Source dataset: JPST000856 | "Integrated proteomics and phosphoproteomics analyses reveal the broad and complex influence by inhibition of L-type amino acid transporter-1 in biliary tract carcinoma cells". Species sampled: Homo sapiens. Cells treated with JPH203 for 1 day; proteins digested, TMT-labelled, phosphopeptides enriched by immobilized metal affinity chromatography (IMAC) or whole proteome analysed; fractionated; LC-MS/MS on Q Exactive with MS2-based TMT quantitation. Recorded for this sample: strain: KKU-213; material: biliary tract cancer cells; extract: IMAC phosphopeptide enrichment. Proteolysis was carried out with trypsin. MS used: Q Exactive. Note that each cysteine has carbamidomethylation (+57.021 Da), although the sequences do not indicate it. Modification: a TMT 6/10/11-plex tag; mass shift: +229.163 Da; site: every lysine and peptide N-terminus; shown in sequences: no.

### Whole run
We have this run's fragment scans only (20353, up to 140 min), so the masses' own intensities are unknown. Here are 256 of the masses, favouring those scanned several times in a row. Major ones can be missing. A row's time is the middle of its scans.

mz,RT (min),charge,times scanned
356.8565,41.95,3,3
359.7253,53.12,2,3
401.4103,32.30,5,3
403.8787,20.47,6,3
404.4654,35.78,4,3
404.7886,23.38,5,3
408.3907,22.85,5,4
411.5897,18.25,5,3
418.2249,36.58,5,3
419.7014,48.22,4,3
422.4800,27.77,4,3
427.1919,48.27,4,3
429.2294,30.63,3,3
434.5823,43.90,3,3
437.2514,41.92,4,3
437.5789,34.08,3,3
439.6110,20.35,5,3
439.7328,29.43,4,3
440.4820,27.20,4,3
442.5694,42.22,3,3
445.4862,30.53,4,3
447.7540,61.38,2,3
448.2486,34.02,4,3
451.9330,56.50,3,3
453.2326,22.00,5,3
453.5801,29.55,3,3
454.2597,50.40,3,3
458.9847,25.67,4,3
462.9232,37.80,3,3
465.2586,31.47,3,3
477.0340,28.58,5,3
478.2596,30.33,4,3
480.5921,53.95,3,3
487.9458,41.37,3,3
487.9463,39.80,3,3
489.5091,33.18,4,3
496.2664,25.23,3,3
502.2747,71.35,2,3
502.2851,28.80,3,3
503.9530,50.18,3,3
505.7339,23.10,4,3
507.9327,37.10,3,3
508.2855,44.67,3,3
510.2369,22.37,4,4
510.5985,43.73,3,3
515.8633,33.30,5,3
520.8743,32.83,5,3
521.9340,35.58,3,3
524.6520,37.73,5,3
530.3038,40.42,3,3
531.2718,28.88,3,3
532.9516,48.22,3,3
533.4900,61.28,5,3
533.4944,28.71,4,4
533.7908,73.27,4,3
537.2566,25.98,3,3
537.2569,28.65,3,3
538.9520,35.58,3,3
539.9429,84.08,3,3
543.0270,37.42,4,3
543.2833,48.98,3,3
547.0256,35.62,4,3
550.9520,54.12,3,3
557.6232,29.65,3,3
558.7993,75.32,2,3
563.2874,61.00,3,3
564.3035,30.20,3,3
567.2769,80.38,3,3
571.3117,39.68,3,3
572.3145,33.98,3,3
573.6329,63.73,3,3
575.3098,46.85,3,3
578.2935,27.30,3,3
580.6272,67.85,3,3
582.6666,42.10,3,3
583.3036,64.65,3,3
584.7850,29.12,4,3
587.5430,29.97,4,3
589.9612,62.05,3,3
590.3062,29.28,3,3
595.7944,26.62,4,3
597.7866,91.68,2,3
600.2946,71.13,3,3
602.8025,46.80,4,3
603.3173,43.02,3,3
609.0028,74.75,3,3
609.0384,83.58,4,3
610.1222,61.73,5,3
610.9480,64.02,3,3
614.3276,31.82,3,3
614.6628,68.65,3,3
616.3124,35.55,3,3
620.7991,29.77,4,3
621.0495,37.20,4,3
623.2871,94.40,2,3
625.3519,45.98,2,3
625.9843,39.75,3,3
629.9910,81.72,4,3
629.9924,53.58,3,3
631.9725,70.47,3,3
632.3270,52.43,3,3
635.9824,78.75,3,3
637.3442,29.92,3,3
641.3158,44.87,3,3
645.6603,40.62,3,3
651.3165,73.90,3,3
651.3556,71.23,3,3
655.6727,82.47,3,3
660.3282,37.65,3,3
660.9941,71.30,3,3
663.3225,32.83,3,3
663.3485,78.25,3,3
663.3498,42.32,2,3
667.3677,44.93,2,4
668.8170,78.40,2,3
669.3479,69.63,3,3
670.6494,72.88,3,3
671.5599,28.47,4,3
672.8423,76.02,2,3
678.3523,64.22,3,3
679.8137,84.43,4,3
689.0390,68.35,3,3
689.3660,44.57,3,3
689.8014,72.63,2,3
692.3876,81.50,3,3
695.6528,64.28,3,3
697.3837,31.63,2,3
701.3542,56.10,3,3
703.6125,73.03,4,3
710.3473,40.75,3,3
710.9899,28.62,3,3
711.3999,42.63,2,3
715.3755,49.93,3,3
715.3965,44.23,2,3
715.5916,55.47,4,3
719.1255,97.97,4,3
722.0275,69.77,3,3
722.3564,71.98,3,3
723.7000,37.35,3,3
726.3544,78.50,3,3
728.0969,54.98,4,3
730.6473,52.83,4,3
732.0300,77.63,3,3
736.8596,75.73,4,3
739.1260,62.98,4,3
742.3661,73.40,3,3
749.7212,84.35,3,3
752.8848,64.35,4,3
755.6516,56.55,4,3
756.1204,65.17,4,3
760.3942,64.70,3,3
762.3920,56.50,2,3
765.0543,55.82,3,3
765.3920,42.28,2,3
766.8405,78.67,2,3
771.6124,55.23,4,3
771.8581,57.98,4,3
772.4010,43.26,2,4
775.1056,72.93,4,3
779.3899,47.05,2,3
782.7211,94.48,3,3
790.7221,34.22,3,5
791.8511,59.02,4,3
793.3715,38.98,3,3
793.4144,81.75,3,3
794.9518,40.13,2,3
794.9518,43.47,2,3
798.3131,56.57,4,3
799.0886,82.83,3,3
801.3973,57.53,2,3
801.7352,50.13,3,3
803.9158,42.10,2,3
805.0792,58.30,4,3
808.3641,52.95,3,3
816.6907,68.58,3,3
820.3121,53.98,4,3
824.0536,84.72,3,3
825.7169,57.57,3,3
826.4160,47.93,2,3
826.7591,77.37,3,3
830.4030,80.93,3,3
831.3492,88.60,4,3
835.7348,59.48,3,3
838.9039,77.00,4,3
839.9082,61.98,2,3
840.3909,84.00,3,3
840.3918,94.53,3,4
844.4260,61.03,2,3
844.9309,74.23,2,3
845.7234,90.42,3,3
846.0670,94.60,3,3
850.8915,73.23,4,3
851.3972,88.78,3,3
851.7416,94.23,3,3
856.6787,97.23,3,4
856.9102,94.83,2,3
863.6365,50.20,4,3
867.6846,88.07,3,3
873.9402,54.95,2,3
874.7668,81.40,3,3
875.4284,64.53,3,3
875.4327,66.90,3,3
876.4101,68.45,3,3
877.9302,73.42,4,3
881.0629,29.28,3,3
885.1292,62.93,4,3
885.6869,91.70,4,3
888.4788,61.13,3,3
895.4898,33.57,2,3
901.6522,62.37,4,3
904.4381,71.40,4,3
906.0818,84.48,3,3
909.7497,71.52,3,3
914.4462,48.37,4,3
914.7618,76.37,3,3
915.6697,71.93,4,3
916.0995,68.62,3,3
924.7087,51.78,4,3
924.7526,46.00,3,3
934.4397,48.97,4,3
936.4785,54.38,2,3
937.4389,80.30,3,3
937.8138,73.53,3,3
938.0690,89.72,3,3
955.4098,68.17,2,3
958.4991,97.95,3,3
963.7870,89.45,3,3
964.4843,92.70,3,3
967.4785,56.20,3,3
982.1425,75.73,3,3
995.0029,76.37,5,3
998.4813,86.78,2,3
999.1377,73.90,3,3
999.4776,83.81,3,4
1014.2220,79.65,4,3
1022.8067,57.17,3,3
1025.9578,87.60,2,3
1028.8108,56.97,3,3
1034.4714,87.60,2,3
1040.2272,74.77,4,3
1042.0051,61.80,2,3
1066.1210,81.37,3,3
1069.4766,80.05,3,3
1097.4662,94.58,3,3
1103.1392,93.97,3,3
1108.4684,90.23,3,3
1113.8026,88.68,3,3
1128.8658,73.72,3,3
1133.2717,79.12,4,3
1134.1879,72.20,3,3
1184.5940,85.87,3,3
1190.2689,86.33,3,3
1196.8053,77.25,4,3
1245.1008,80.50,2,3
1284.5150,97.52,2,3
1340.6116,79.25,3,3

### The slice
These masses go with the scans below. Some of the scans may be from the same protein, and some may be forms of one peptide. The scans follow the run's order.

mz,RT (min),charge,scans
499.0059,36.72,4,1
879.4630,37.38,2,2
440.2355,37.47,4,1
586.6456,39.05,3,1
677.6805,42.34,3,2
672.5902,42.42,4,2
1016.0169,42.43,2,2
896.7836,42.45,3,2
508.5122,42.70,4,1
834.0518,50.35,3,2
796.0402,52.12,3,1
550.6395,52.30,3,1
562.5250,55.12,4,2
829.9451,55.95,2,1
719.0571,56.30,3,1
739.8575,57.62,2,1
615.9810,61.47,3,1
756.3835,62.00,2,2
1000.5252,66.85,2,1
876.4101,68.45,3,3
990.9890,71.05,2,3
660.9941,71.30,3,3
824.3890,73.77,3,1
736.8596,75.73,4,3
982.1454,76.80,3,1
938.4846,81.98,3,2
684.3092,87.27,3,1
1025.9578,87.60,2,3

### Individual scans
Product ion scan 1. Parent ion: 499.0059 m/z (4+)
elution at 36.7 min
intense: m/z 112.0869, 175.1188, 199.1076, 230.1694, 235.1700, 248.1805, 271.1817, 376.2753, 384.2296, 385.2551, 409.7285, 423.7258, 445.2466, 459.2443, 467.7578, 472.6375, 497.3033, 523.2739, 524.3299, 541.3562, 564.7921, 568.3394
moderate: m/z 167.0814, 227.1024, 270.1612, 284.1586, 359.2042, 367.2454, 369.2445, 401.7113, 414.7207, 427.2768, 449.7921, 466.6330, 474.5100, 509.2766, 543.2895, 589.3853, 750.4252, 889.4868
Likeliest peptide: RQACTAQT(ph)PEPLRR, highly likely
Matched peaks: y1 (175.1188), y4^2 (271.1817), y4-NH3 (524.3299), b6^2 (459.2443), b5^2 (423.7258), b8-H3PO4^2 (564.7921), tag ion (230.1694), y6^2 (384.2296), b7^2 (523.2739), y4 (541.3562), internal PE-CO (199.1076), b2-NH3 (497.3033), b3-NH3 (568.3394), immonium R-NH3 (112.0869), y3-NH3 (427.2768), internal PE (227.1024), internal PLR (367.2454), b5-H2O^2 (414.7207), y6-NH3 (750.4252), precursor-H3PO4^4 (474.5100)

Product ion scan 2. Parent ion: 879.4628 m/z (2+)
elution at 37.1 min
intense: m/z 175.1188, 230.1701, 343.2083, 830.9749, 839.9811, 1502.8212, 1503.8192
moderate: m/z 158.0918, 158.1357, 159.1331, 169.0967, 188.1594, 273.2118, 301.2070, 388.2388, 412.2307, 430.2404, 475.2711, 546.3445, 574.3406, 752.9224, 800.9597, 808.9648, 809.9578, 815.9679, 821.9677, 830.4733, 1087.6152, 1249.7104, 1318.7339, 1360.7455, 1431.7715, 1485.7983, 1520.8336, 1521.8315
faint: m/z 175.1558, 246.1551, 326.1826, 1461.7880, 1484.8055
Likeliest peptide: ASSVSTKES(ph)PAR, about even; alternatively ASSVS(ph)TKESPAR, less likely; alternatively ASSVST(ph)KESPAR, less likely
Matched peaks (top candidate): tag ion (230.1701), y3 (343.2083), y1 (175.1188), a1 (273.2118), b1 (301.2070), b3 (475.2711), y4-H3PO4 (412.2307), b2 (388.2388), precursor-H3PO4^2 (830.4733), b4 (574.3406), y1-NH3 (158.0918), a4 (546.3445), y2 (246.1551), y3-NH3 (326.1826)

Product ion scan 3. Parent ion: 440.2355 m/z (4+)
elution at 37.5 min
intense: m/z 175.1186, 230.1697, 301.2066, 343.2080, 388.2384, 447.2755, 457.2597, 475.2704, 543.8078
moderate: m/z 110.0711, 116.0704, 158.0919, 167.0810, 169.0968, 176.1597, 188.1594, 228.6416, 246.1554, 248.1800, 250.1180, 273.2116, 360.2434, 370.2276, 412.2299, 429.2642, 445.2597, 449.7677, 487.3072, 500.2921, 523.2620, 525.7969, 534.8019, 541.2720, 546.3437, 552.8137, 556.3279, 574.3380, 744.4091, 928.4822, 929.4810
Likeliest peptide: ASSVSTKES(ph)PAR, almost certain
Matched peaks: b3 (475.2704), tag ion (230.1697), b2 (388.2384), a3 (447.2755), y8-H3PO4^2 (543.8078), b3-H2O (457.2597), y1 (175.1186), b1 (301.2066), y3 (343.2080), a1 (273.2116), a4 (546.3437), a2 (360.2434), y5-H3PO4 (541.2720), b4 (574.3380), y7-H3PO4^2 (500.2921), b2-H2O (370.2276), y4-H3PO4 (412.2299), y6-H3PO4^2 (449.7677), y2 (246.1554), internal KE (487.3072), y1-NH3 (158.0919), b6-H2O (744.4091), b4-H2O (556.3279), internal PA (169.0968)

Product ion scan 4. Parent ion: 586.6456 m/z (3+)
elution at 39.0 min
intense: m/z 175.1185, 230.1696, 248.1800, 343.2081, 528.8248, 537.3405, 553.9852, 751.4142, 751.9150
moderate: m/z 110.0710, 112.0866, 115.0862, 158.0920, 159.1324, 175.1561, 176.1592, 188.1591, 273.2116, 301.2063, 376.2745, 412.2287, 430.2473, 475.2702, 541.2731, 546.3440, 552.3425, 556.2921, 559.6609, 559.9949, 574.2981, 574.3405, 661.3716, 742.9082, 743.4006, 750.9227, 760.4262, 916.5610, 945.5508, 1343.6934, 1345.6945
Same neutral mass as scan 3, at another charge, but 2 min later. Shared peaks include that scan's b1, b3, b4, y1 and y3.
Likeliest peptide: ASSVSTKES(ph)PAR, highly likely; alternatively ASSVST(ph)KESPAR, less likely
Matched peaks (top candidate): tag ion (230.1696), y1 (175.1185), precursor-H3PO4^3 (553.9852), y3 (343.2081), a4 (546.3440), b3 (475.2702), b1 (301.2063), a1 (273.2116), b4 (574.3405), y4-H3PO4 (412.2287), immonium R-NH3 (112.0866), y1-NH3 (158.0920), b5 (661.3716), y5-H3PO4 (541.2731)

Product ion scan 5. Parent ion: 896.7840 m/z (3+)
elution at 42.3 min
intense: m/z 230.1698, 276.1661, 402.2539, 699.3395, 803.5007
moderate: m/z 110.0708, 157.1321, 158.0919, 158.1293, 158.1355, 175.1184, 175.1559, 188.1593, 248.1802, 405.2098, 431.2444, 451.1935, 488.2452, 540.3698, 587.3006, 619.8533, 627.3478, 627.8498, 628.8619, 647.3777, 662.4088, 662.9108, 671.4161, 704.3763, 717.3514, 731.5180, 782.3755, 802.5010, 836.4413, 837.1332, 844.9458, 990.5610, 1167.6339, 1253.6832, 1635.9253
Likeliest peptide: TKDPTHDVKT(ph)PNT(ph)ETR via the M+1 peak, highly likely
Matched peaks: b3 (803.5007), tag ion (230.1698), y6-H3PO4 (699.3395), y2 (276.1661), b3^2 (402.2539), y1 (175.1184), b7 (1253.6832), immonium H (110.0708), y3 (405.2098), y1-NH3 (158.0919), y4-H3PO4 (488.2452), internal DPTH (451.1935), b7^2 isotope (627.8498), b7^2 (627.3478)

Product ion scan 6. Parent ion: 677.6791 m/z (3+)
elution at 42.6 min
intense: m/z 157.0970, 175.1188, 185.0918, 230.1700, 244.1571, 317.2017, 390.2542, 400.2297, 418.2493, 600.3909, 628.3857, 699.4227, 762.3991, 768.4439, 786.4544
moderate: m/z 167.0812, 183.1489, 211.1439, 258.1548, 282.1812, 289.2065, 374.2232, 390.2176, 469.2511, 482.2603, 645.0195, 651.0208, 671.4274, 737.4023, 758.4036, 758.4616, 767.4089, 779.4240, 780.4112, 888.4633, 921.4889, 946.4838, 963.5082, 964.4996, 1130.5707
Likeliest peptide: STPLASPSPSPGRS(ph)PQR, highly likely
Matched peaks: b2 (418.2493), b4 (628.3857), b5 (699.4227), y3 (400.2297), y1 (175.1188), b6 (786.4544), tag ion (230.1700), b1 (317.2017), internal SP-CO (157.0970), a4 (600.3909), b6-H2O (768.4439), internal SP (185.0918), a2 (390.2542), internal PL-CO (183.1489), a5 (671.4274), y4-H3PO4 (469.2511), y7-H3PO4 (779.4240), y9-H3PO4 (963.5082), precursor-H3PO4^3 (645.0195), b14-H3PO4^2 (767.4089), a6 (758.4616), internal SP-H2O (167.0812), a1 (289.2065), y9-H3PO4^2 (482.2603), y7-H3PO4^2 (390.2176), internal PLA (282.1812), internal PL (211.1439), y15-H3PO4^2 (758.4036)

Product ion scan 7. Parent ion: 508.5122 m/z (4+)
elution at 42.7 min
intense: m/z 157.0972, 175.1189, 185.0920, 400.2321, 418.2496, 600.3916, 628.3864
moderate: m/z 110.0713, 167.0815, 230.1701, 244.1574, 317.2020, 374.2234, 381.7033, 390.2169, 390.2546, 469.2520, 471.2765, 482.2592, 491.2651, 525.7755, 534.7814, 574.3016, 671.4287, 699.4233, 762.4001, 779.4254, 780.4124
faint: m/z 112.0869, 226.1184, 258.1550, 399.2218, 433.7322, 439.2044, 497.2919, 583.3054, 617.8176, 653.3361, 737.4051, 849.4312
Same neutral mass as scan 6, in a different charge state and at about the same time. Recurring here: that scan's b1, b2, b4, b5, y1 and y3.
Likeliest peptide: STPLASPSPSPGRS(ph)PQR, highly likely; alternatively STPLASPSPS(ph)PGRSPQR, less likely
Matched peaks (top candidate): b2 (418.2496), b4 (628.3864), internal SP-CO (157.0972), y3 (400.2321), a4 (600.3916), y1 (175.1189), internal SP (185.0920), b1 (317.2020), b5 (699.4233), y9-H3PO4^2 (482.2592), a2 (390.2546), tag ion (230.1701), y11-H3PO4^2 (574.3016), y10-H3PO4^2 (525.7755), internal SP-H2O (167.0815), y7-H3PO4^2 (390.2169), a5 (671.4287), y4-H3PO4 (469.2520), y7-H3PO4 (779.4254), immonium R-NH3 (112.0869), y12-H3PO4^2 (617.8176), y13-H3PO4^2 (653.3361), y7^2 (439.2044), y8-H3PO4^2 (433.7322), internal PQ (226.1184), b3-H2O (497.2919)

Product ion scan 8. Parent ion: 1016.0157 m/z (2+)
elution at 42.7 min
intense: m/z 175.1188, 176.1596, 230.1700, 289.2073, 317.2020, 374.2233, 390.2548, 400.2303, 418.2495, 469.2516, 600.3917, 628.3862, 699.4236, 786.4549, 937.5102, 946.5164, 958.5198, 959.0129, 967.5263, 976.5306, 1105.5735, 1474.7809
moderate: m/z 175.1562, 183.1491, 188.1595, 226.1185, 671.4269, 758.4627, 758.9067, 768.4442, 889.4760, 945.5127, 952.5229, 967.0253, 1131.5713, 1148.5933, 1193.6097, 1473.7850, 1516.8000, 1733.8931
Same neutral mass as scan 6, in a different charge state and at about the same time. Shared peaks include that scan's b1, b2, b4, b5, b6, y1 and y3.
Likeliest peptide: STPLASPSPSPGRS(ph)PQR, highly likely
Matched peaks: b2 (418.2495), tag ion (230.1700), b1 (317.2020), y3 (400.2303), a2 (390.2548), b5 (699.4236), b4 (628.3862), y1 (175.1188), b6 (786.4549), a4 (600.3917), a1 (289.2073), y4-H3PO4 (469.2516), a5 (671.4269), precursor-H3PO4^2 (967.0253), internal PQ (226.1185), b8-H2O (952.5229), b6-H2O (768.4442), a6 (758.4627)

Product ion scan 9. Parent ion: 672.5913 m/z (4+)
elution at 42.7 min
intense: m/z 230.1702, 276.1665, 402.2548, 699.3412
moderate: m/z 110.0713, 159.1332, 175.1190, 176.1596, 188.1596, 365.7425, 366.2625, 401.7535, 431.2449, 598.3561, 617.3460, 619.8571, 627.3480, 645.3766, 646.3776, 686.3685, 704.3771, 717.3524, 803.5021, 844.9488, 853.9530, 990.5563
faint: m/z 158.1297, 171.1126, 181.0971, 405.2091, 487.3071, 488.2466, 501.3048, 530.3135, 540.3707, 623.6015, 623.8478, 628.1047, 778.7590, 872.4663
Likeliest peptide: TKDPTHDVKT(ph)PNT(ph)ETR, almost certain
Matched peaks: b3^2 (402.2548), tag ion (230.1702), y6-H3PO4 (699.3412), y2 (276.1665), b7^2 (627.3480), b3 (803.5021), immonium H (110.0713), y1 (175.1190), y4-H3PO4 (488.2466), y3 (405.2091), b5^2 (501.3048)

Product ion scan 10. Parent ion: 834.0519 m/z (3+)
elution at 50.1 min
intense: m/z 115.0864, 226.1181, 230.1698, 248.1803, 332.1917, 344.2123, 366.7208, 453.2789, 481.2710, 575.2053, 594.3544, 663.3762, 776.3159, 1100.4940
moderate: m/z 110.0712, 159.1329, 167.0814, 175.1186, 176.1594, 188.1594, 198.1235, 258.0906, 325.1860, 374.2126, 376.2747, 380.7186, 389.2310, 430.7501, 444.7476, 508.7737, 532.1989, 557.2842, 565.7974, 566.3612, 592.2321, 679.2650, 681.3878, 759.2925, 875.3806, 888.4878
Likeliest peptide: NHLS(ph)PQQGGATPQVPSPCCR, almost certain
Matched peaks: y6 (776.3159), b4-H3PO4 (663.3762), internal PQ (226.1181), tag ion (230.1698), b2 (481.2710), y9 (1100.4940), b1 (344.2123), b3 (594.3544), y4-NH3 (575.2053), b4-H3PO4^2 (332.1917), a2 (453.2789), y4 (592.2321), b6-H3PO4^2 (444.7476), y1 (175.1186), y7 (875.3806), immonium H (110.0712), b5-H3PO4^2 (380.7186), b9-H3PO4^2 (565.7974), y6-NH3 (759.2925), internal PC (258.0906), internal PQ-CO (198.1235), internal PQV (325.1860), b6-H3PO4 (888.4878), y5 (679.2650), b7-H3PO4^2 (508.7737), a3 (566.3612)

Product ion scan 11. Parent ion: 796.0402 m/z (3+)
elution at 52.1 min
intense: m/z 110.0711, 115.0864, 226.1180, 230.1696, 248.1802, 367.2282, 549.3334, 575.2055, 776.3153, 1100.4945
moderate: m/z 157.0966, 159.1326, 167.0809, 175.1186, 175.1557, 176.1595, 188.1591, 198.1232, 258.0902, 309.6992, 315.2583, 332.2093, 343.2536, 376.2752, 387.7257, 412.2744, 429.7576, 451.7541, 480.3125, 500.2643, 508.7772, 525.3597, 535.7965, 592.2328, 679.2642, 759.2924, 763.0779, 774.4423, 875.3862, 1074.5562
Compared with scan 10, this peptide measures about 114.04 Da lighter. The peaks in common include scan 10's y1, y4, y5, y6, y7 and y9. Moved by the same mass: that scan's b2 to 367.2282 (b1 here), b3 to 480.3125 (b2 here).
Likeliest peptide: HLS(ph)PQQGGATPQVPSPCCR, almost certain
Matched peaks: tag ion (230.1696), y6 (776.3153), b3-H3PO4 (549.3334), internal PQ (226.1180), y9 (1100.4945), b1 (367.2282), immonium H (110.0711), y4-NH3 (575.2055), y4 (592.2328), b2 (480.3125), y7 (875.3862), b5-H3PO4^2 (387.7257), y1 (175.1186), b5-H3PO4 (774.4423), internal PQ-CO (198.1232), b6-H3PO4^2 (451.7541), internal PC (258.0902), b8-H3PO4^2 (508.7772), y6-NH3 (759.2924), y5 (679.2642)

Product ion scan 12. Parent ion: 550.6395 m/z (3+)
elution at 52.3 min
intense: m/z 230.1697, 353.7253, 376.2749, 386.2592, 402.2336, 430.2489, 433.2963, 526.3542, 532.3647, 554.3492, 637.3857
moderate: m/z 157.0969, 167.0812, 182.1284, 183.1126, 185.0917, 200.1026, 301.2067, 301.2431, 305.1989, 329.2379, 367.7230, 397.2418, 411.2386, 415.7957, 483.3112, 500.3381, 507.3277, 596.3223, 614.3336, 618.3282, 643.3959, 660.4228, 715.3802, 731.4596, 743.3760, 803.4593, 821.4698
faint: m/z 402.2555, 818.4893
Likeliest peptide: VGPAT(ph)PSAQVGK, almost certain
Matched peaks: y2 (433.2963), b5-H3PO4 (637.3857), tag ion (230.1697), b2 (386.2592), y3 (532.3647), b4 (554.3492), y1 (376.2749), a4 (526.3542), b1 (329.2379), y4-NH3 (643.3959), a1 (301.2431), internal PS-H2O (167.0812), y4 (660.4228), internal VG (157.0969), b7-H3PO4 (821.4698), y5 (731.4596), internal AQ (200.1026), internal PS (185.0917), b3 (483.3112), y6 (818.4893)

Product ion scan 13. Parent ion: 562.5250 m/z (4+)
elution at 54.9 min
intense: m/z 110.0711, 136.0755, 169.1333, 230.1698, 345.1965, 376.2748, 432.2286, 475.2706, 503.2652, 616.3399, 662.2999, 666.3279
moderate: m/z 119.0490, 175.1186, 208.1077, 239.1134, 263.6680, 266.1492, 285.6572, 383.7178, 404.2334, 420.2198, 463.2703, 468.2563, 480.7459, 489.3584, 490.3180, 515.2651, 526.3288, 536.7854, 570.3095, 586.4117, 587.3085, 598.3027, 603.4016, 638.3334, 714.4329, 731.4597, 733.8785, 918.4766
Likeliest peptide: DSAYQS(ph)ITHYRPVSASR, highly likely
Matched peaks: immonium Y (136.0755), b3 (503.2652), b2 (432.2286), a3 (475.2706), immonium H (110.0711), tag ion (230.1698), y6 (616.3399), b4 (666.3279), b1 (345.1965), a2 (404.2334), y1 (175.1186), y8-NH3 (918.4766), a4 (638.3334), y10^2 (587.3085), y9^2 (536.7854), internal TH (239.1134), y8^2 (468.2563), y4 (420.2198)

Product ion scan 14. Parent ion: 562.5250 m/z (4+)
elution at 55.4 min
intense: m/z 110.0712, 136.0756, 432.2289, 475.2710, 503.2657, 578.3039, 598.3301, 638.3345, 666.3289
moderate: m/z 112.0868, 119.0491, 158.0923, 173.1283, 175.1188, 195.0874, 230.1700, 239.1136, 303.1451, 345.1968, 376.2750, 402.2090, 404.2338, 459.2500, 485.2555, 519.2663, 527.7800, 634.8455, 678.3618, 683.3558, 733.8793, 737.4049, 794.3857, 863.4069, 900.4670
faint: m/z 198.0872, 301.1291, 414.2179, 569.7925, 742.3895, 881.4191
Same precursor as scan 13. A modification may sit on another residue here, which would move the fragments between the two sites. Shared peaks include scan 13's b1, b2, b3, b4 and y1.
Likeliest peptide: DSAYQSITHYRPVS(ph)ASR, more likely than not; alternatively DSAYQSITHYRPVSAS(ph)R, less likely
Matched peaks (top candidate): immonium Y (136.0756), b3 (503.2657), b2 (432.2289), a3 (475.2710), y6-H3PO4 (598.3301), b4 (666.3289), immonium H (110.0712), y10-H3PO4^2 (578.3039), a4 (638.3345), b1 (345.1968), y12-H3PO4^2 (678.3618), y1 (175.1188), a2 (404.2338), internal TH (239.1136), y8-H3PO4^2 (459.2500), y9-H3PO4^2 (527.7800), b5 (794.3857), tag ion (230.1700), b6-H2O (863.4069), y1-NH3 (158.0923), y11-H3PO4^2 (634.8455), immonium R-NH3 (112.0868), y4-H3PO4 (402.2090), b3-H2O (485.2555), b2-H2O (414.2179), y13-H3PO4^2 (742.3895), b6 (881.4191), internal HY (301.1291)

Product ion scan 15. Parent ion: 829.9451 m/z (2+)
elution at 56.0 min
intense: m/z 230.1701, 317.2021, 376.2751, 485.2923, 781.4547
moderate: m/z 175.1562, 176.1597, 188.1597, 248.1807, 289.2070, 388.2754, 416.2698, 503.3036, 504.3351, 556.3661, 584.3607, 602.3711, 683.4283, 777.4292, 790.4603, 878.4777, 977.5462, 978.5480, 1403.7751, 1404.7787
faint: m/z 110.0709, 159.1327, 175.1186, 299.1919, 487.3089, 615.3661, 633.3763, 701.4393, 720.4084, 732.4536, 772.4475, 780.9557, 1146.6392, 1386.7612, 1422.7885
Likeliest peptide: SVS(ph)VVTGSEQK, highly likely; alternatively SVSVVT(ph)GSEQK, less likely
Matched peaks (top candidate): tag ion (230.1701), b1 (317.2021), b3-H3PO4 (485.2923), y1 (376.2751), b4-H3PO4 (584.3607), a1 (289.2070), y2 (504.3351), y6 (878.4777), b2 (416.2698), a2 (388.2754), y5 (777.4292), b5-H3PO4 (683.4283), y7 (977.5462), y3 (633.3763), precursor-H3PO4^2 (780.9557), y4 (720.4084), y3-H2O (615.3661), y2-NH3 (487.3089)

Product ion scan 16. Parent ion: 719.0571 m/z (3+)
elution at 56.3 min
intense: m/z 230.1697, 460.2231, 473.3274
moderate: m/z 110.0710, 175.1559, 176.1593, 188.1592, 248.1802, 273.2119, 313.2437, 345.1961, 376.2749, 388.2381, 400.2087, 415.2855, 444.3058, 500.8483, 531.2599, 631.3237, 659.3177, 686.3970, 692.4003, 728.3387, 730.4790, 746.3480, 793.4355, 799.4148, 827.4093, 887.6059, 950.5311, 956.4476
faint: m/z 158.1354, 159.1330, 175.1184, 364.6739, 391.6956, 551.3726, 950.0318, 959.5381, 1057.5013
Likeliest peptide: DDAQS(ph)VETLGKPK, highly likely
Matched peaks: tag ion (230.1697), y2 (473.3274), b2 (460.2231), b5-H3PO4 (728.3387), y1 (376.2749), b1 (345.1961), b4 (659.3177), b3 (531.2599), precursor-H3PO4^3 (686.3970), y4 (887.6059), b6-H3PO4 (827.4093), b7-H3PO4 (956.4476), y4^2 (444.3058), internal GK (415.2855), a4 (631.3237), y5^2 (500.8483), y6^2 (551.3726), b8-H3PO4 (1057.5013)

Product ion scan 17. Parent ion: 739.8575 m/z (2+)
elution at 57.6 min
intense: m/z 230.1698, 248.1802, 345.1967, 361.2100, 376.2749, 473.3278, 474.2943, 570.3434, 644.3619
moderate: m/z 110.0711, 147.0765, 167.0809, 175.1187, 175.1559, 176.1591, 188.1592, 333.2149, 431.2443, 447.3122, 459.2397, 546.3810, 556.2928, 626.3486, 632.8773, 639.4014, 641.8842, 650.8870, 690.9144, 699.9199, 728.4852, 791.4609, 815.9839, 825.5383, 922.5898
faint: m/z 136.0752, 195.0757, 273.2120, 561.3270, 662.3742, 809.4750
Likeliest peptide: MIST(ph)PS(ph)PK, almost certain
Matched peaks: tag ion (230.1698), y2 (473.3278), b1 (361.2100), b2 (474.2943), y1 (376.2749), b4-H3PO4 (644.3619), y4-H3PO4 (639.4014), a1 (333.2149), b3 (561.3270)

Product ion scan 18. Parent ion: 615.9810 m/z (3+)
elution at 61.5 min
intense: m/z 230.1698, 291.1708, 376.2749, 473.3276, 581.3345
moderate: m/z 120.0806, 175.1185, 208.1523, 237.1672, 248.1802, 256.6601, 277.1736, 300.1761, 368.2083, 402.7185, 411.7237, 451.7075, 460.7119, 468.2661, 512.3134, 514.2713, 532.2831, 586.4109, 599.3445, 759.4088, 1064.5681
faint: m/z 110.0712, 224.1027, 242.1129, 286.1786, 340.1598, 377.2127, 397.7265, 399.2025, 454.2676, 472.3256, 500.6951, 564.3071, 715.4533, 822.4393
Likeliest peptide: RGS(ph)SPGS(ph)LEIPK, more likely than not; alternatively RGSS(ph)PGS(ph)LEIPK, less likely
Matched peaks (top candidate): y2 (473.3276), y1 (376.2749), tag ion (230.1698), b3-H3PO4^2 (256.6601), b4-H3PO4^2 (300.1761), y2^2 (237.1672), b3-H3PO4 (512.3134), y3 (586.4109), b4-H3PO4 (599.3445), b7-H3PO4^2 (460.7119), b4-H2O^2 (340.1598), internal SPG (242.1129), internal SPG-H2O (224.1027), b7-H2O^2 (500.6951), b6-H3PO4^2 (377.2127), y4 (715.4533)

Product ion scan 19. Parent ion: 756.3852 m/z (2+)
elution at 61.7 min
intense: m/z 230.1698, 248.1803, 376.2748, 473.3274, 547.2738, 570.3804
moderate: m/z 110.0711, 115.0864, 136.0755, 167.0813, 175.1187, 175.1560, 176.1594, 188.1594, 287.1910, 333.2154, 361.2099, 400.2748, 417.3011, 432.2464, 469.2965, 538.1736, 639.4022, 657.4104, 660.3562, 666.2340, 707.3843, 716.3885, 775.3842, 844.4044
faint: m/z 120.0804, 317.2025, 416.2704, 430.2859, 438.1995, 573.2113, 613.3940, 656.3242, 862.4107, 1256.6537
Likeliest peptide: MADLDS(ph)PPK, almost certain
Matched peaks: tag ion (230.1698), y2 (473.3274), b3 (547.2738), y1 (376.2748), y3 (570.3804), b5 (775.3842), b1 (361.2099), b6-H3PO4 (844.4044), a1 (333.2154), y4-H3PO4 (639.4022), b4 (660.3562), b2 (432.2464)

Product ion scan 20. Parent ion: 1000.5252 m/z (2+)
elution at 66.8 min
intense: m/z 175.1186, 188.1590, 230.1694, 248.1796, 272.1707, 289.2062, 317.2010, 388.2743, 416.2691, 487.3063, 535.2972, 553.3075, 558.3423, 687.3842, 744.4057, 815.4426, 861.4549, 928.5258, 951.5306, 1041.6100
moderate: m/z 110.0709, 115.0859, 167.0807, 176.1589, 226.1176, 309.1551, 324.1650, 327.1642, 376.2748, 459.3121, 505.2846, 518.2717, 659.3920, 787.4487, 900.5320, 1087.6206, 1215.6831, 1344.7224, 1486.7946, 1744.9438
Likeliest peptide: SVAAEGALLPQT(ph)PPSPR, more likely than not; alternatively SVAAEGALLPQTPPS(ph)PR, less likely
Matched peaks (top candidate): tag ion (230.1694), b7 (815.4426), y2 (272.1707), b8 (928.5258), b1 (317.2010), b3 (487.3063), b2 (416.2691), y8-H3PO4 (861.4549), b5 (687.3842), b6 (744.4057), b4 (558.3423), b9 (1041.6100), precursor-H3PO4^2 (951.5306), a2 (388.2743), y5 (553.3075), y5-H2O (535.2972), y1 (175.1186), a1 (289.2062), a7 (787.4487), y12-H3PO4 (1215.6831), y15-H3PO4 (1486.7946), a5 (659.3920), y13-H3PO4 (1344.7224), internal PQ (226.1176), y10-H3PO4 (1087.6206), a3 (459.3121), a8 (900.5320)

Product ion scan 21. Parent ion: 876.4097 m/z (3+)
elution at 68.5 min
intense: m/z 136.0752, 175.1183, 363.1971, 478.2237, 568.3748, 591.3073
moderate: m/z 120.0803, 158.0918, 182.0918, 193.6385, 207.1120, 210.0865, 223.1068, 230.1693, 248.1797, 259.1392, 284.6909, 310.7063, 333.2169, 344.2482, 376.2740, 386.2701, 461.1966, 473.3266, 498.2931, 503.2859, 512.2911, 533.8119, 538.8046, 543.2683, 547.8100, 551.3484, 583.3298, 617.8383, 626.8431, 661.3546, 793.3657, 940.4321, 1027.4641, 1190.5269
Likeliest peptide: no reliable match

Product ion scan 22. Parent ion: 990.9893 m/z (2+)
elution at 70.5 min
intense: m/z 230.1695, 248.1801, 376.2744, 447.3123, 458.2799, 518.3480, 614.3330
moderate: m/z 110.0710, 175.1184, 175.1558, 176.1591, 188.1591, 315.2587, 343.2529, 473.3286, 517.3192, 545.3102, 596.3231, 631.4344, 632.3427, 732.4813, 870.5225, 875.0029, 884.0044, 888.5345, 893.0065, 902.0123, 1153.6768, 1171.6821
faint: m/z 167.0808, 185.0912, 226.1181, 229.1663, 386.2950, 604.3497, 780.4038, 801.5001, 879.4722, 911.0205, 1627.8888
Likeliest peptide: LDSS(ph)PSVSS(ph)TLAAK, more likely than not; alternatively LDSS(ph)PSVS(ph)STLAAK, less likely; alternatively LDSSPS(ph)VSS(ph)TLAAK, less likely
Matched peaks (top candidate): tag ion (230.1695), b2 (458.2799), b4-H3PO4 (614.3330), y1 (376.2744), y2 (447.3123), y3 (518.3480), b1 (343.2529), a1 (315.2587), b3 (545.3102), y4 (631.4344), y10-H3PO4 (1171.6821), a3 (517.3192), y7-H3PO4 (888.5345), y5 (732.4813), y6-H3PO4 (801.5001), internal PS (185.0912), internal PS-H2O (167.0808)

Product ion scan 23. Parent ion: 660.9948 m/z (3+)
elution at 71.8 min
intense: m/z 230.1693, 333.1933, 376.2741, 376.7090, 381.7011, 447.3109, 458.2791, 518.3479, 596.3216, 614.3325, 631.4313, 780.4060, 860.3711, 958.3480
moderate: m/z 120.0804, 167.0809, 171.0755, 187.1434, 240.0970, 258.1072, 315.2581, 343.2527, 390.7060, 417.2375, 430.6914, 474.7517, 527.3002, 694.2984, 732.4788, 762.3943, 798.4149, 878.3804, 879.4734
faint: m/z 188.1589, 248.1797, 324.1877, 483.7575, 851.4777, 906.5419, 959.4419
Likeliest peptide: LDSS(ph)PS(ph)VSSTLAAK, less likely; alternatively LDS(ph)S(ph)PSVSSTLAAK, less likely; alternatively LDSS(ph)PSVS(ph)STLAAK, less likely; alternatively LDS(ph)SPS(ph)VSSTLAAK, less likely
Matched peaks (top candidate): y3 (518.3479), y2 (447.3109), y1 (376.2741), tag ion (230.1693), b2 (458.2791), b4-H3PO4 (614.3325), y4 (631.4313), b6-H2O (958.3480), b6-H3PO4 (878.3804), b1 (343.2527), b4-H2O (694.2984), b3-H2O (527.3002), y5 (732.4788), a1 (315.2581), y7 (906.5419)

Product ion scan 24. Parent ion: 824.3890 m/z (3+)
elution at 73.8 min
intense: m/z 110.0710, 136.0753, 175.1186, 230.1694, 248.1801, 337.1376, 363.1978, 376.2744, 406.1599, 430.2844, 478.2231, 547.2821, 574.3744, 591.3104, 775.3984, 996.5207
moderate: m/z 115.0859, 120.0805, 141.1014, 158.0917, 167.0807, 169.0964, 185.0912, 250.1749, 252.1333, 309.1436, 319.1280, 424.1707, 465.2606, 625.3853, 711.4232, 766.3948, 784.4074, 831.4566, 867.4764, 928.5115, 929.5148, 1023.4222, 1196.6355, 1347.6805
Likeliest peptide: LSPPSSSAAS(ph)SYSFSDLN(deam)STR, about even
Matched peaks: immonium Y (136.0753), tag ion (230.1694), y3 (363.1978), b2 (430.2844), y1 (175.1186), y5 (591.3104), y4 (478.2231), immonium F (120.0805), b7-H2O (867.4764), b5 (711.4232), y1-NH3 (158.0917)

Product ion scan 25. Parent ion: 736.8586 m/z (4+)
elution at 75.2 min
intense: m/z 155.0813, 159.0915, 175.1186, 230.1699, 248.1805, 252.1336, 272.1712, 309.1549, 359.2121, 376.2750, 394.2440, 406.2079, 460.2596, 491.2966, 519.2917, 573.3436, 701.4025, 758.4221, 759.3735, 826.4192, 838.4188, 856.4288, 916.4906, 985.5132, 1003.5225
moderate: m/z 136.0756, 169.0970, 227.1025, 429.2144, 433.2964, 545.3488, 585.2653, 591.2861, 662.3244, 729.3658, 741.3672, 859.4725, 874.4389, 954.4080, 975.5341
Likeliest peptide: ETIQGTGSWGPEPPGPGIPPAYSS(ph)PR, more likely than not; alternatively ETIQGTGSWGPEPPGPGIPPAYS(ph)SPR, less likely
Matched peaks (top candidate): y2 (272.1712), immonium W (159.0915), tag ion (230.1699), b3 (573.3436), b2 (460.2596), y8-H3PO4 (856.4288), b4 (701.4025), internal PPGPG (406.2079), internal GP (155.0813), internal PGPG (309.1549), y7-H3PO4 (759.3735), b8 (1003.5225), b5 (758.4221), internal PPGPGI (519.2917), y1 (175.1186), b1 (359.2121), b8-H2O (985.5132), b7 (916.4906), internal PPG (252.1336), y6-H3PO4 (662.3244), internal PA (169.0970), internal PPAY (429.2144), a3 (545.3488), internal PE (227.1025), immonium Y (136.0756), a8 (975.5341), y5-H3PO4 (591.2861), b6 (859.4725), y8 (954.4080)

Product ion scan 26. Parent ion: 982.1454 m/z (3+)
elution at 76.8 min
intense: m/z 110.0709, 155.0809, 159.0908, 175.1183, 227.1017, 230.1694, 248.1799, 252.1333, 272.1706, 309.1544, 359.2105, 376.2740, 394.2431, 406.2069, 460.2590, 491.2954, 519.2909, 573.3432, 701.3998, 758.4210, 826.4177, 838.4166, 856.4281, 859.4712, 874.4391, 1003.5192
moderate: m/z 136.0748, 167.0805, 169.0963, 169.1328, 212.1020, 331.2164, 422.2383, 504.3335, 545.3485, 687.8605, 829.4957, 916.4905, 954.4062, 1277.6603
Likeliest peptide: ETIQGTGSWGPEPPGPGIPPAYSS(ph)PR, more likely than not; alternatively ETIQGTGSWGPEPPGPGIPPAYS(ph)SPR, less likely
Matched peaks (top candidate): y2 (272.1706), tag ion (230.1694), y8-H3PO4 (856.4281), b4 (701.3998), b2 (460.2590), b3 (573.3432), internal GP (155.0809), internal PGPG (309.1544), internal PE (227.1017), b8 (1003.5192), y1 (175.1183), internal PPG (252.1333), internal PPGPGI (519.2909), b1 (359.2105), immonium W (159.0908), b5 (758.4210), internal PPGPG (406.2069), b6 (859.4712), a3 (545.3485), b7 (916.4905), y14-H3PO4^2 (687.8605), internal GPG (212.1020), a1 (331.2164), immonium Y (136.0748), internal PGPGI (422.2383), y8 (954.4062), internal PA (169.0963), y13-H3PO4 (1277.6603)

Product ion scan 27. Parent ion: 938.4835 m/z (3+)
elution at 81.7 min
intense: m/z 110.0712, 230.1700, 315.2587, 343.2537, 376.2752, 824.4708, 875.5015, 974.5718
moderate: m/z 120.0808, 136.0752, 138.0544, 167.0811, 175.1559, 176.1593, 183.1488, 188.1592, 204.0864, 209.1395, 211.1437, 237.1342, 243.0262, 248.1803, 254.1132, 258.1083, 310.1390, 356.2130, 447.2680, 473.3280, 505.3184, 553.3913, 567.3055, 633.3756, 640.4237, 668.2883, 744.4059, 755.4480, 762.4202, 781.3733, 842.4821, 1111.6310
Likeliest peptide: LPISDS(ph)PPDTQEIHVIEQEK, more likely than not; alternatively LPISDSPPDT(ph)QEIHVIEQEK, less likely
Matched peaks (top candidate): tag ion (230.1700), immonium H (110.0712), b1 (343.2537), y5 (875.5015), y1 (376.2752), b6-H3PO4 (824.4708), a1 (315.2587), y6 (974.5718), b3 (553.3913), y4 (762.4202), y2 (505.3184), y3 (633.3756), b5 (755.4480), y7 (1111.6310), internal HV-CO (209.1395), b4 (640.4237), y4-H2O (744.4059), internal HV (237.1342), internal PI-CO (183.1488), internal PPDTQE (668.2883), internal PI (211.1437), internal PPD (310.1390), internal QE (258.1083)

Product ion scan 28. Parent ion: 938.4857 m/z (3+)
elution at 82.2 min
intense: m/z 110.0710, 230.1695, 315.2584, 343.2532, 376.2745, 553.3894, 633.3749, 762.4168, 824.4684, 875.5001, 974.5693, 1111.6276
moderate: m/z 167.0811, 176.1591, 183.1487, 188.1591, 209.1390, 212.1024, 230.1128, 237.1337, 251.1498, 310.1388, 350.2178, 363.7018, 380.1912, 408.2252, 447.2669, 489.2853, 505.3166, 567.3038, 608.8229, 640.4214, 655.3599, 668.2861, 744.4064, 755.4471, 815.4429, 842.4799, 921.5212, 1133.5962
Likeliest peptide: LPISDS(ph)PPDTQEIHVIEQEK, highly likely; alternatively LPISDSPPDT(ph)QEIHVIEQEK, less likely
Matched peaks (top candidate): tag ion (230.1695), b1 (343.2532), immonium H (110.0710), y5 (875.5001), b6-H3PO4 (824.4684), a1 (315.2584), y1 (376.2745), y4 (762.4168), y6 (974.5693), y7 (1111.6276), y3 (633.3749), b3 (553.3894), b5 (755.4471), y4-H2O (744.4064), y2 (505.3166), internal HV-CO (209.1390), b4 (640.4214), internal HV (237.1337), internal PPDTQE (668.2861), internal TQ (230.1128), b7-H3PO4 (921.5212), internal IH (251.1498), internal TQ-H2O (212.1024), internal EIH (380.1912), internal IHV (350.2178), b9-H3PO4 (1133.5962), internal PPD (310.1388)

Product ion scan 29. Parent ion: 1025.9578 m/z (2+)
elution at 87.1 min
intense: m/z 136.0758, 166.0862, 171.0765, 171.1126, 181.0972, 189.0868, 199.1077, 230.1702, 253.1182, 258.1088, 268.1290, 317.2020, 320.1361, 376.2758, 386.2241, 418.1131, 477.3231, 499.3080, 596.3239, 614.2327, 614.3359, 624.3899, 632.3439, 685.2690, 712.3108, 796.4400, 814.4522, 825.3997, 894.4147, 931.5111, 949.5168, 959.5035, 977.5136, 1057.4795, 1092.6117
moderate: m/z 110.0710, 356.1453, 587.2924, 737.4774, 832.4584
Likeliest peptide: SS(ph)LDLSYYPTSSSTSF, highly likely
Matched peaks: immonium Y (136.0758), tag ion (230.1702), b4-H3PO4 (614.3359), b6-H2O (894.4147), b4 (712.3108), b2-H3PO4 (386.2241), b6-H3PO4 (814.4522), b7-H3PO4 (977.5136), b3-H3PO4 (499.3080), y1 (166.0862), b7-H2O (1057.4795), b5 (825.3997), y2 (253.1182), b1 (317.2020)

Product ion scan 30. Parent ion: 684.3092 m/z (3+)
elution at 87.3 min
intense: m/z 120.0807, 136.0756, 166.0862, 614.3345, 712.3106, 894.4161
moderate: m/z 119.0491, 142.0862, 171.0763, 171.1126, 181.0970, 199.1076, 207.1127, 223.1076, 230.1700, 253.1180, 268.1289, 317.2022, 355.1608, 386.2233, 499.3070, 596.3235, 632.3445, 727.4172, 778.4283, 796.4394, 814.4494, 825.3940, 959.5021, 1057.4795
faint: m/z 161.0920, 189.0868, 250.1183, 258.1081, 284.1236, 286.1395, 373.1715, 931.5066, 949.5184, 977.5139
The same neutral mass as scan 29, in a different charge state and at about the same time. Recurring here: scan 29's b1, b4, b5, y1 and y2.
Likeliest peptide: SS(ph)LDLSYYPTSSSTSF, almost certain
Matched peaks: immonium Y (136.0756), immonium F (120.0807), y1 (166.0862), b4-H3PO4 (614.3345), b4 (712.3106), b6-H2O (894.4161), tag ion (230.1700), y2 (253.1180), b3-H3PO4 (499.3070), b2-H3PO4 (386.2233), internal PT (199.1076), internal PTS-H2O (268.1289), b6-H3PO4 (814.4494), internal PT-CO (171.1126), internal PT-H2O (181.0970), internal TS-H2O (171.0763), b5 (825.3940), b5-H3PO4 (727.4172), b7-H2O (1057.4795), b1 (317.2022), b7-H3PO4 (977.5139), internal TS (189.0868), internal PTS (286.1395), internal TS-CO (161.0920), internal PTSS (373.1715)

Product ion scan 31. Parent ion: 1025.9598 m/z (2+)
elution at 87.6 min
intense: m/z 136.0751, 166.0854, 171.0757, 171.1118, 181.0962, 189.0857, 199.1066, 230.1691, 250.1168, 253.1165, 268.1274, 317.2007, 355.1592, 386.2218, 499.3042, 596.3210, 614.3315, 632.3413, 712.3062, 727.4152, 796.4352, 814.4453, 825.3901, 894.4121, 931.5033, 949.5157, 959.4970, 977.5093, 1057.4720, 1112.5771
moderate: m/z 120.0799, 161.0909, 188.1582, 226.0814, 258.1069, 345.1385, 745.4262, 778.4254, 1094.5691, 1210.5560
The same neutral mass as scan 30, in a different charge state and at about the same time. Recurring here: that scan's b1, b4, b5, y1 and y2.
Likeliest peptide: SS(ph)LDLSYYPTSSSTSF, highly likely
Matched peaks: immonium Y (136.0751), b4-H3PO4 (614.3315), tag ion (230.1691), b6-H2O (894.4121), b4 (712.3062), b6-H3PO4 (814.4453), internal PT (199.1066), b2-H3PO4 (386.2218), b7-H3PO4 (977.5093), internal TS-H2O (171.0757), y1 (166.0854), internal PT-CO (171.1118), b7-H2O (1057.4720), internal PT-H2O (181.0962), b5 (825.3901), y2 (253.1165), b3-H3PO4 (499.3042), b5-H3PO4 (727.4152), internal TS (189.0857), b1 (317.2007), immonium F (120.0799), internal TS-CO (161.0909)

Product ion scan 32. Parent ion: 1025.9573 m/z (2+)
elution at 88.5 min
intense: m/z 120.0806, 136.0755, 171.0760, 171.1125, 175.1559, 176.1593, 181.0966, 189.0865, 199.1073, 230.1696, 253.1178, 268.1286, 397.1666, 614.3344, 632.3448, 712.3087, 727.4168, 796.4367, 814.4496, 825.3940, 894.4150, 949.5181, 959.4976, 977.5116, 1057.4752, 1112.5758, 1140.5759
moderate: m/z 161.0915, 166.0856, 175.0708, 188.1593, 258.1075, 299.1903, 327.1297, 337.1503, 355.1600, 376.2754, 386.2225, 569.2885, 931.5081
The same precursor as scan 29. A modification may sit on another residue here, which would move the fragments between the two sites. The peaks in common include that scan's b4, b5, y1 and y2.
Likeliest peptide: S(ph)SLDLSYYPTSSSTSF, more likely than not; alternatively SS(ph)LDLSYYPTSSSTSF, less likely
Matched peaks (top candidate): immonium Y (136.0755), b4-H3PO4 (614.3344), tag ion (230.1696), b6-H3PO4 (814.4496), b4 (712.3087), b6-H2O (894.4150), internal PT (199.1073), b5 (825.3940), internal PT-H2O (181.0966), internal TS-H2O (171.0760), b7-H3PO4 (977.5116), b5-H3PO4 (727.4168), y2 (253.1178), internal PT-CO (171.1125), b7-H2O (1057.4752), internal TS (189.0865), b8-H3PO4 (1140.5759), immonium F (120.0806), b1 (397.1666), b2-H3PO4 (386.2225), internal TS-CO (161.0915), y1 (166.0856), internal SS (175.0708), a3 (569.2885)

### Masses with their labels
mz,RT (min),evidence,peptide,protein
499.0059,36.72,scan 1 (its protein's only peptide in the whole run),RQACTAQT(ph)PEPLRR,IQGAP3 (rests on one peptide)
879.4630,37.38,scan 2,ASSVSTKES(ph)PAR (site uncertain),TCOF1
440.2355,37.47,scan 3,ASSVSTKES(ph)PAR,TCOF1
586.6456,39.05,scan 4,ASSVSTKES(ph)PAR (site uncertain),TCOF1
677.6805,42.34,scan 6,STPLASPSPSPGRS(ph)PQR,AHCTF1
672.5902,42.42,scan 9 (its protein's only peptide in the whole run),TKDPTHDVKT(ph)PNT(ph)ETR,CKAP2 (rests on one peptide)
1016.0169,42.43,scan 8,STPLASPSPSPGRS(ph)PQR,AHCTF1
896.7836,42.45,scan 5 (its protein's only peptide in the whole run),TKDPTHDVKT(ph)PNT(ph)ETR via the M+1 peak,CKAP2 (rests on one peptide)
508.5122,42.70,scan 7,STPLASPSPSPGRS(ph)PQR (site uncertain),AHCTF1
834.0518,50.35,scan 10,NHLS(ph)PQQGGATPQVPSPCCR,SENP3
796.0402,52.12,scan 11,HLS(ph)PQQGGATPQVPSPCCR,SENP3
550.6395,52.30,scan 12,VGPAT(ph)PSAQVGK,TCOF1
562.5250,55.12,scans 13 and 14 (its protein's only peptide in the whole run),DSAYQS(ph)ITHYRPVSASR,EMD (rests on one peptide)
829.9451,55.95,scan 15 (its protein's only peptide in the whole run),SVS(ph)VVTGSEQK (site uncertain),CEP131 (or a close relative) (rests on one peptide)
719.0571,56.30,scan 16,DDAQS(ph)VETLGKPK,AHCTF1
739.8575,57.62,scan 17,MIST(ph)PS(ph)PK,NCBP3
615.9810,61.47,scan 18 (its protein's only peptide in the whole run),RGS(ph)SPGS(ph)LEIPK (site uncertain),RALGAPA1 (rests on one peptide)
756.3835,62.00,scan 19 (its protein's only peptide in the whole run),MADLDS(ph)PPK,COG4 (rests on one peptide)
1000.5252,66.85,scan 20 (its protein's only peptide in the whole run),SVAAEGALLPQT(ph)PPSPR (site uncertain),RALGPS2 (rests on one peptide)
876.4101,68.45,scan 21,unassigned,-
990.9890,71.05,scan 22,LDSS(ph)PSVSS(ph)TLAAK (site uncertain),TCOF1
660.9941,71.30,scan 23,LDSS(ph)PS(ph)VSSTLAAK (site uncertain),TCOF1
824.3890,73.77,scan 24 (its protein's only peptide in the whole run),LSPPSSSAAS(ph)SYSFSDLN(deam)STR (uncertain),"EMD, if the peptide is right (rests on one peptide)"
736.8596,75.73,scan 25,ETIQGTGSWGPEPPGPGIPPAYSS(ph)PR (site uncertain),SENP3
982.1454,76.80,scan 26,ETIQGTGSWGPEPPGPGIPPAYSS(ph)PR (site uncertain),SENP3
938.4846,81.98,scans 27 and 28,LPISDS(ph)PPDTQEIHVIEQEK (site uncertain),AHCTF1
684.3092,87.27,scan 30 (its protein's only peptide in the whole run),SS(ph)LDLSYYPTSSSTSF,EMD (rests on one peptide)
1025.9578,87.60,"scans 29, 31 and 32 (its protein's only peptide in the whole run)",SS(ph)LDLSYYPTSSSTSF,EMD (rests on one peptide)

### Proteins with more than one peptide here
- Scans 2, 3, 4, 12, 22 and 23: 3 peptides of Treacle protein (TCOF1, Q13428). These scans cover residues 225-236, 529-540 and 1225-1238 of its 1488 residues.
- Scans 6, 7, 8, 16, 27 and 28: 3 peptides of Protein ELYS (AHCTF1, Q8WYP5). These scans cover residues 1209-1225, 1508-1527 and 2177-2189 of its 2266 residues.
- Scans 10, 11, 25 and 26: 3 peptides of Sentrin-specific protease 3 (SENP3, Q9H4L4). These scans cover residues 3-28 and 166-185 of its 574 residues.
- Scans 13, 14, 29, 30 and 31: 2 peptides of Emerin (EMD, P50402). These scans cover residues 158-190 of its 254 residues. Scans 24 and 32 may belong here too.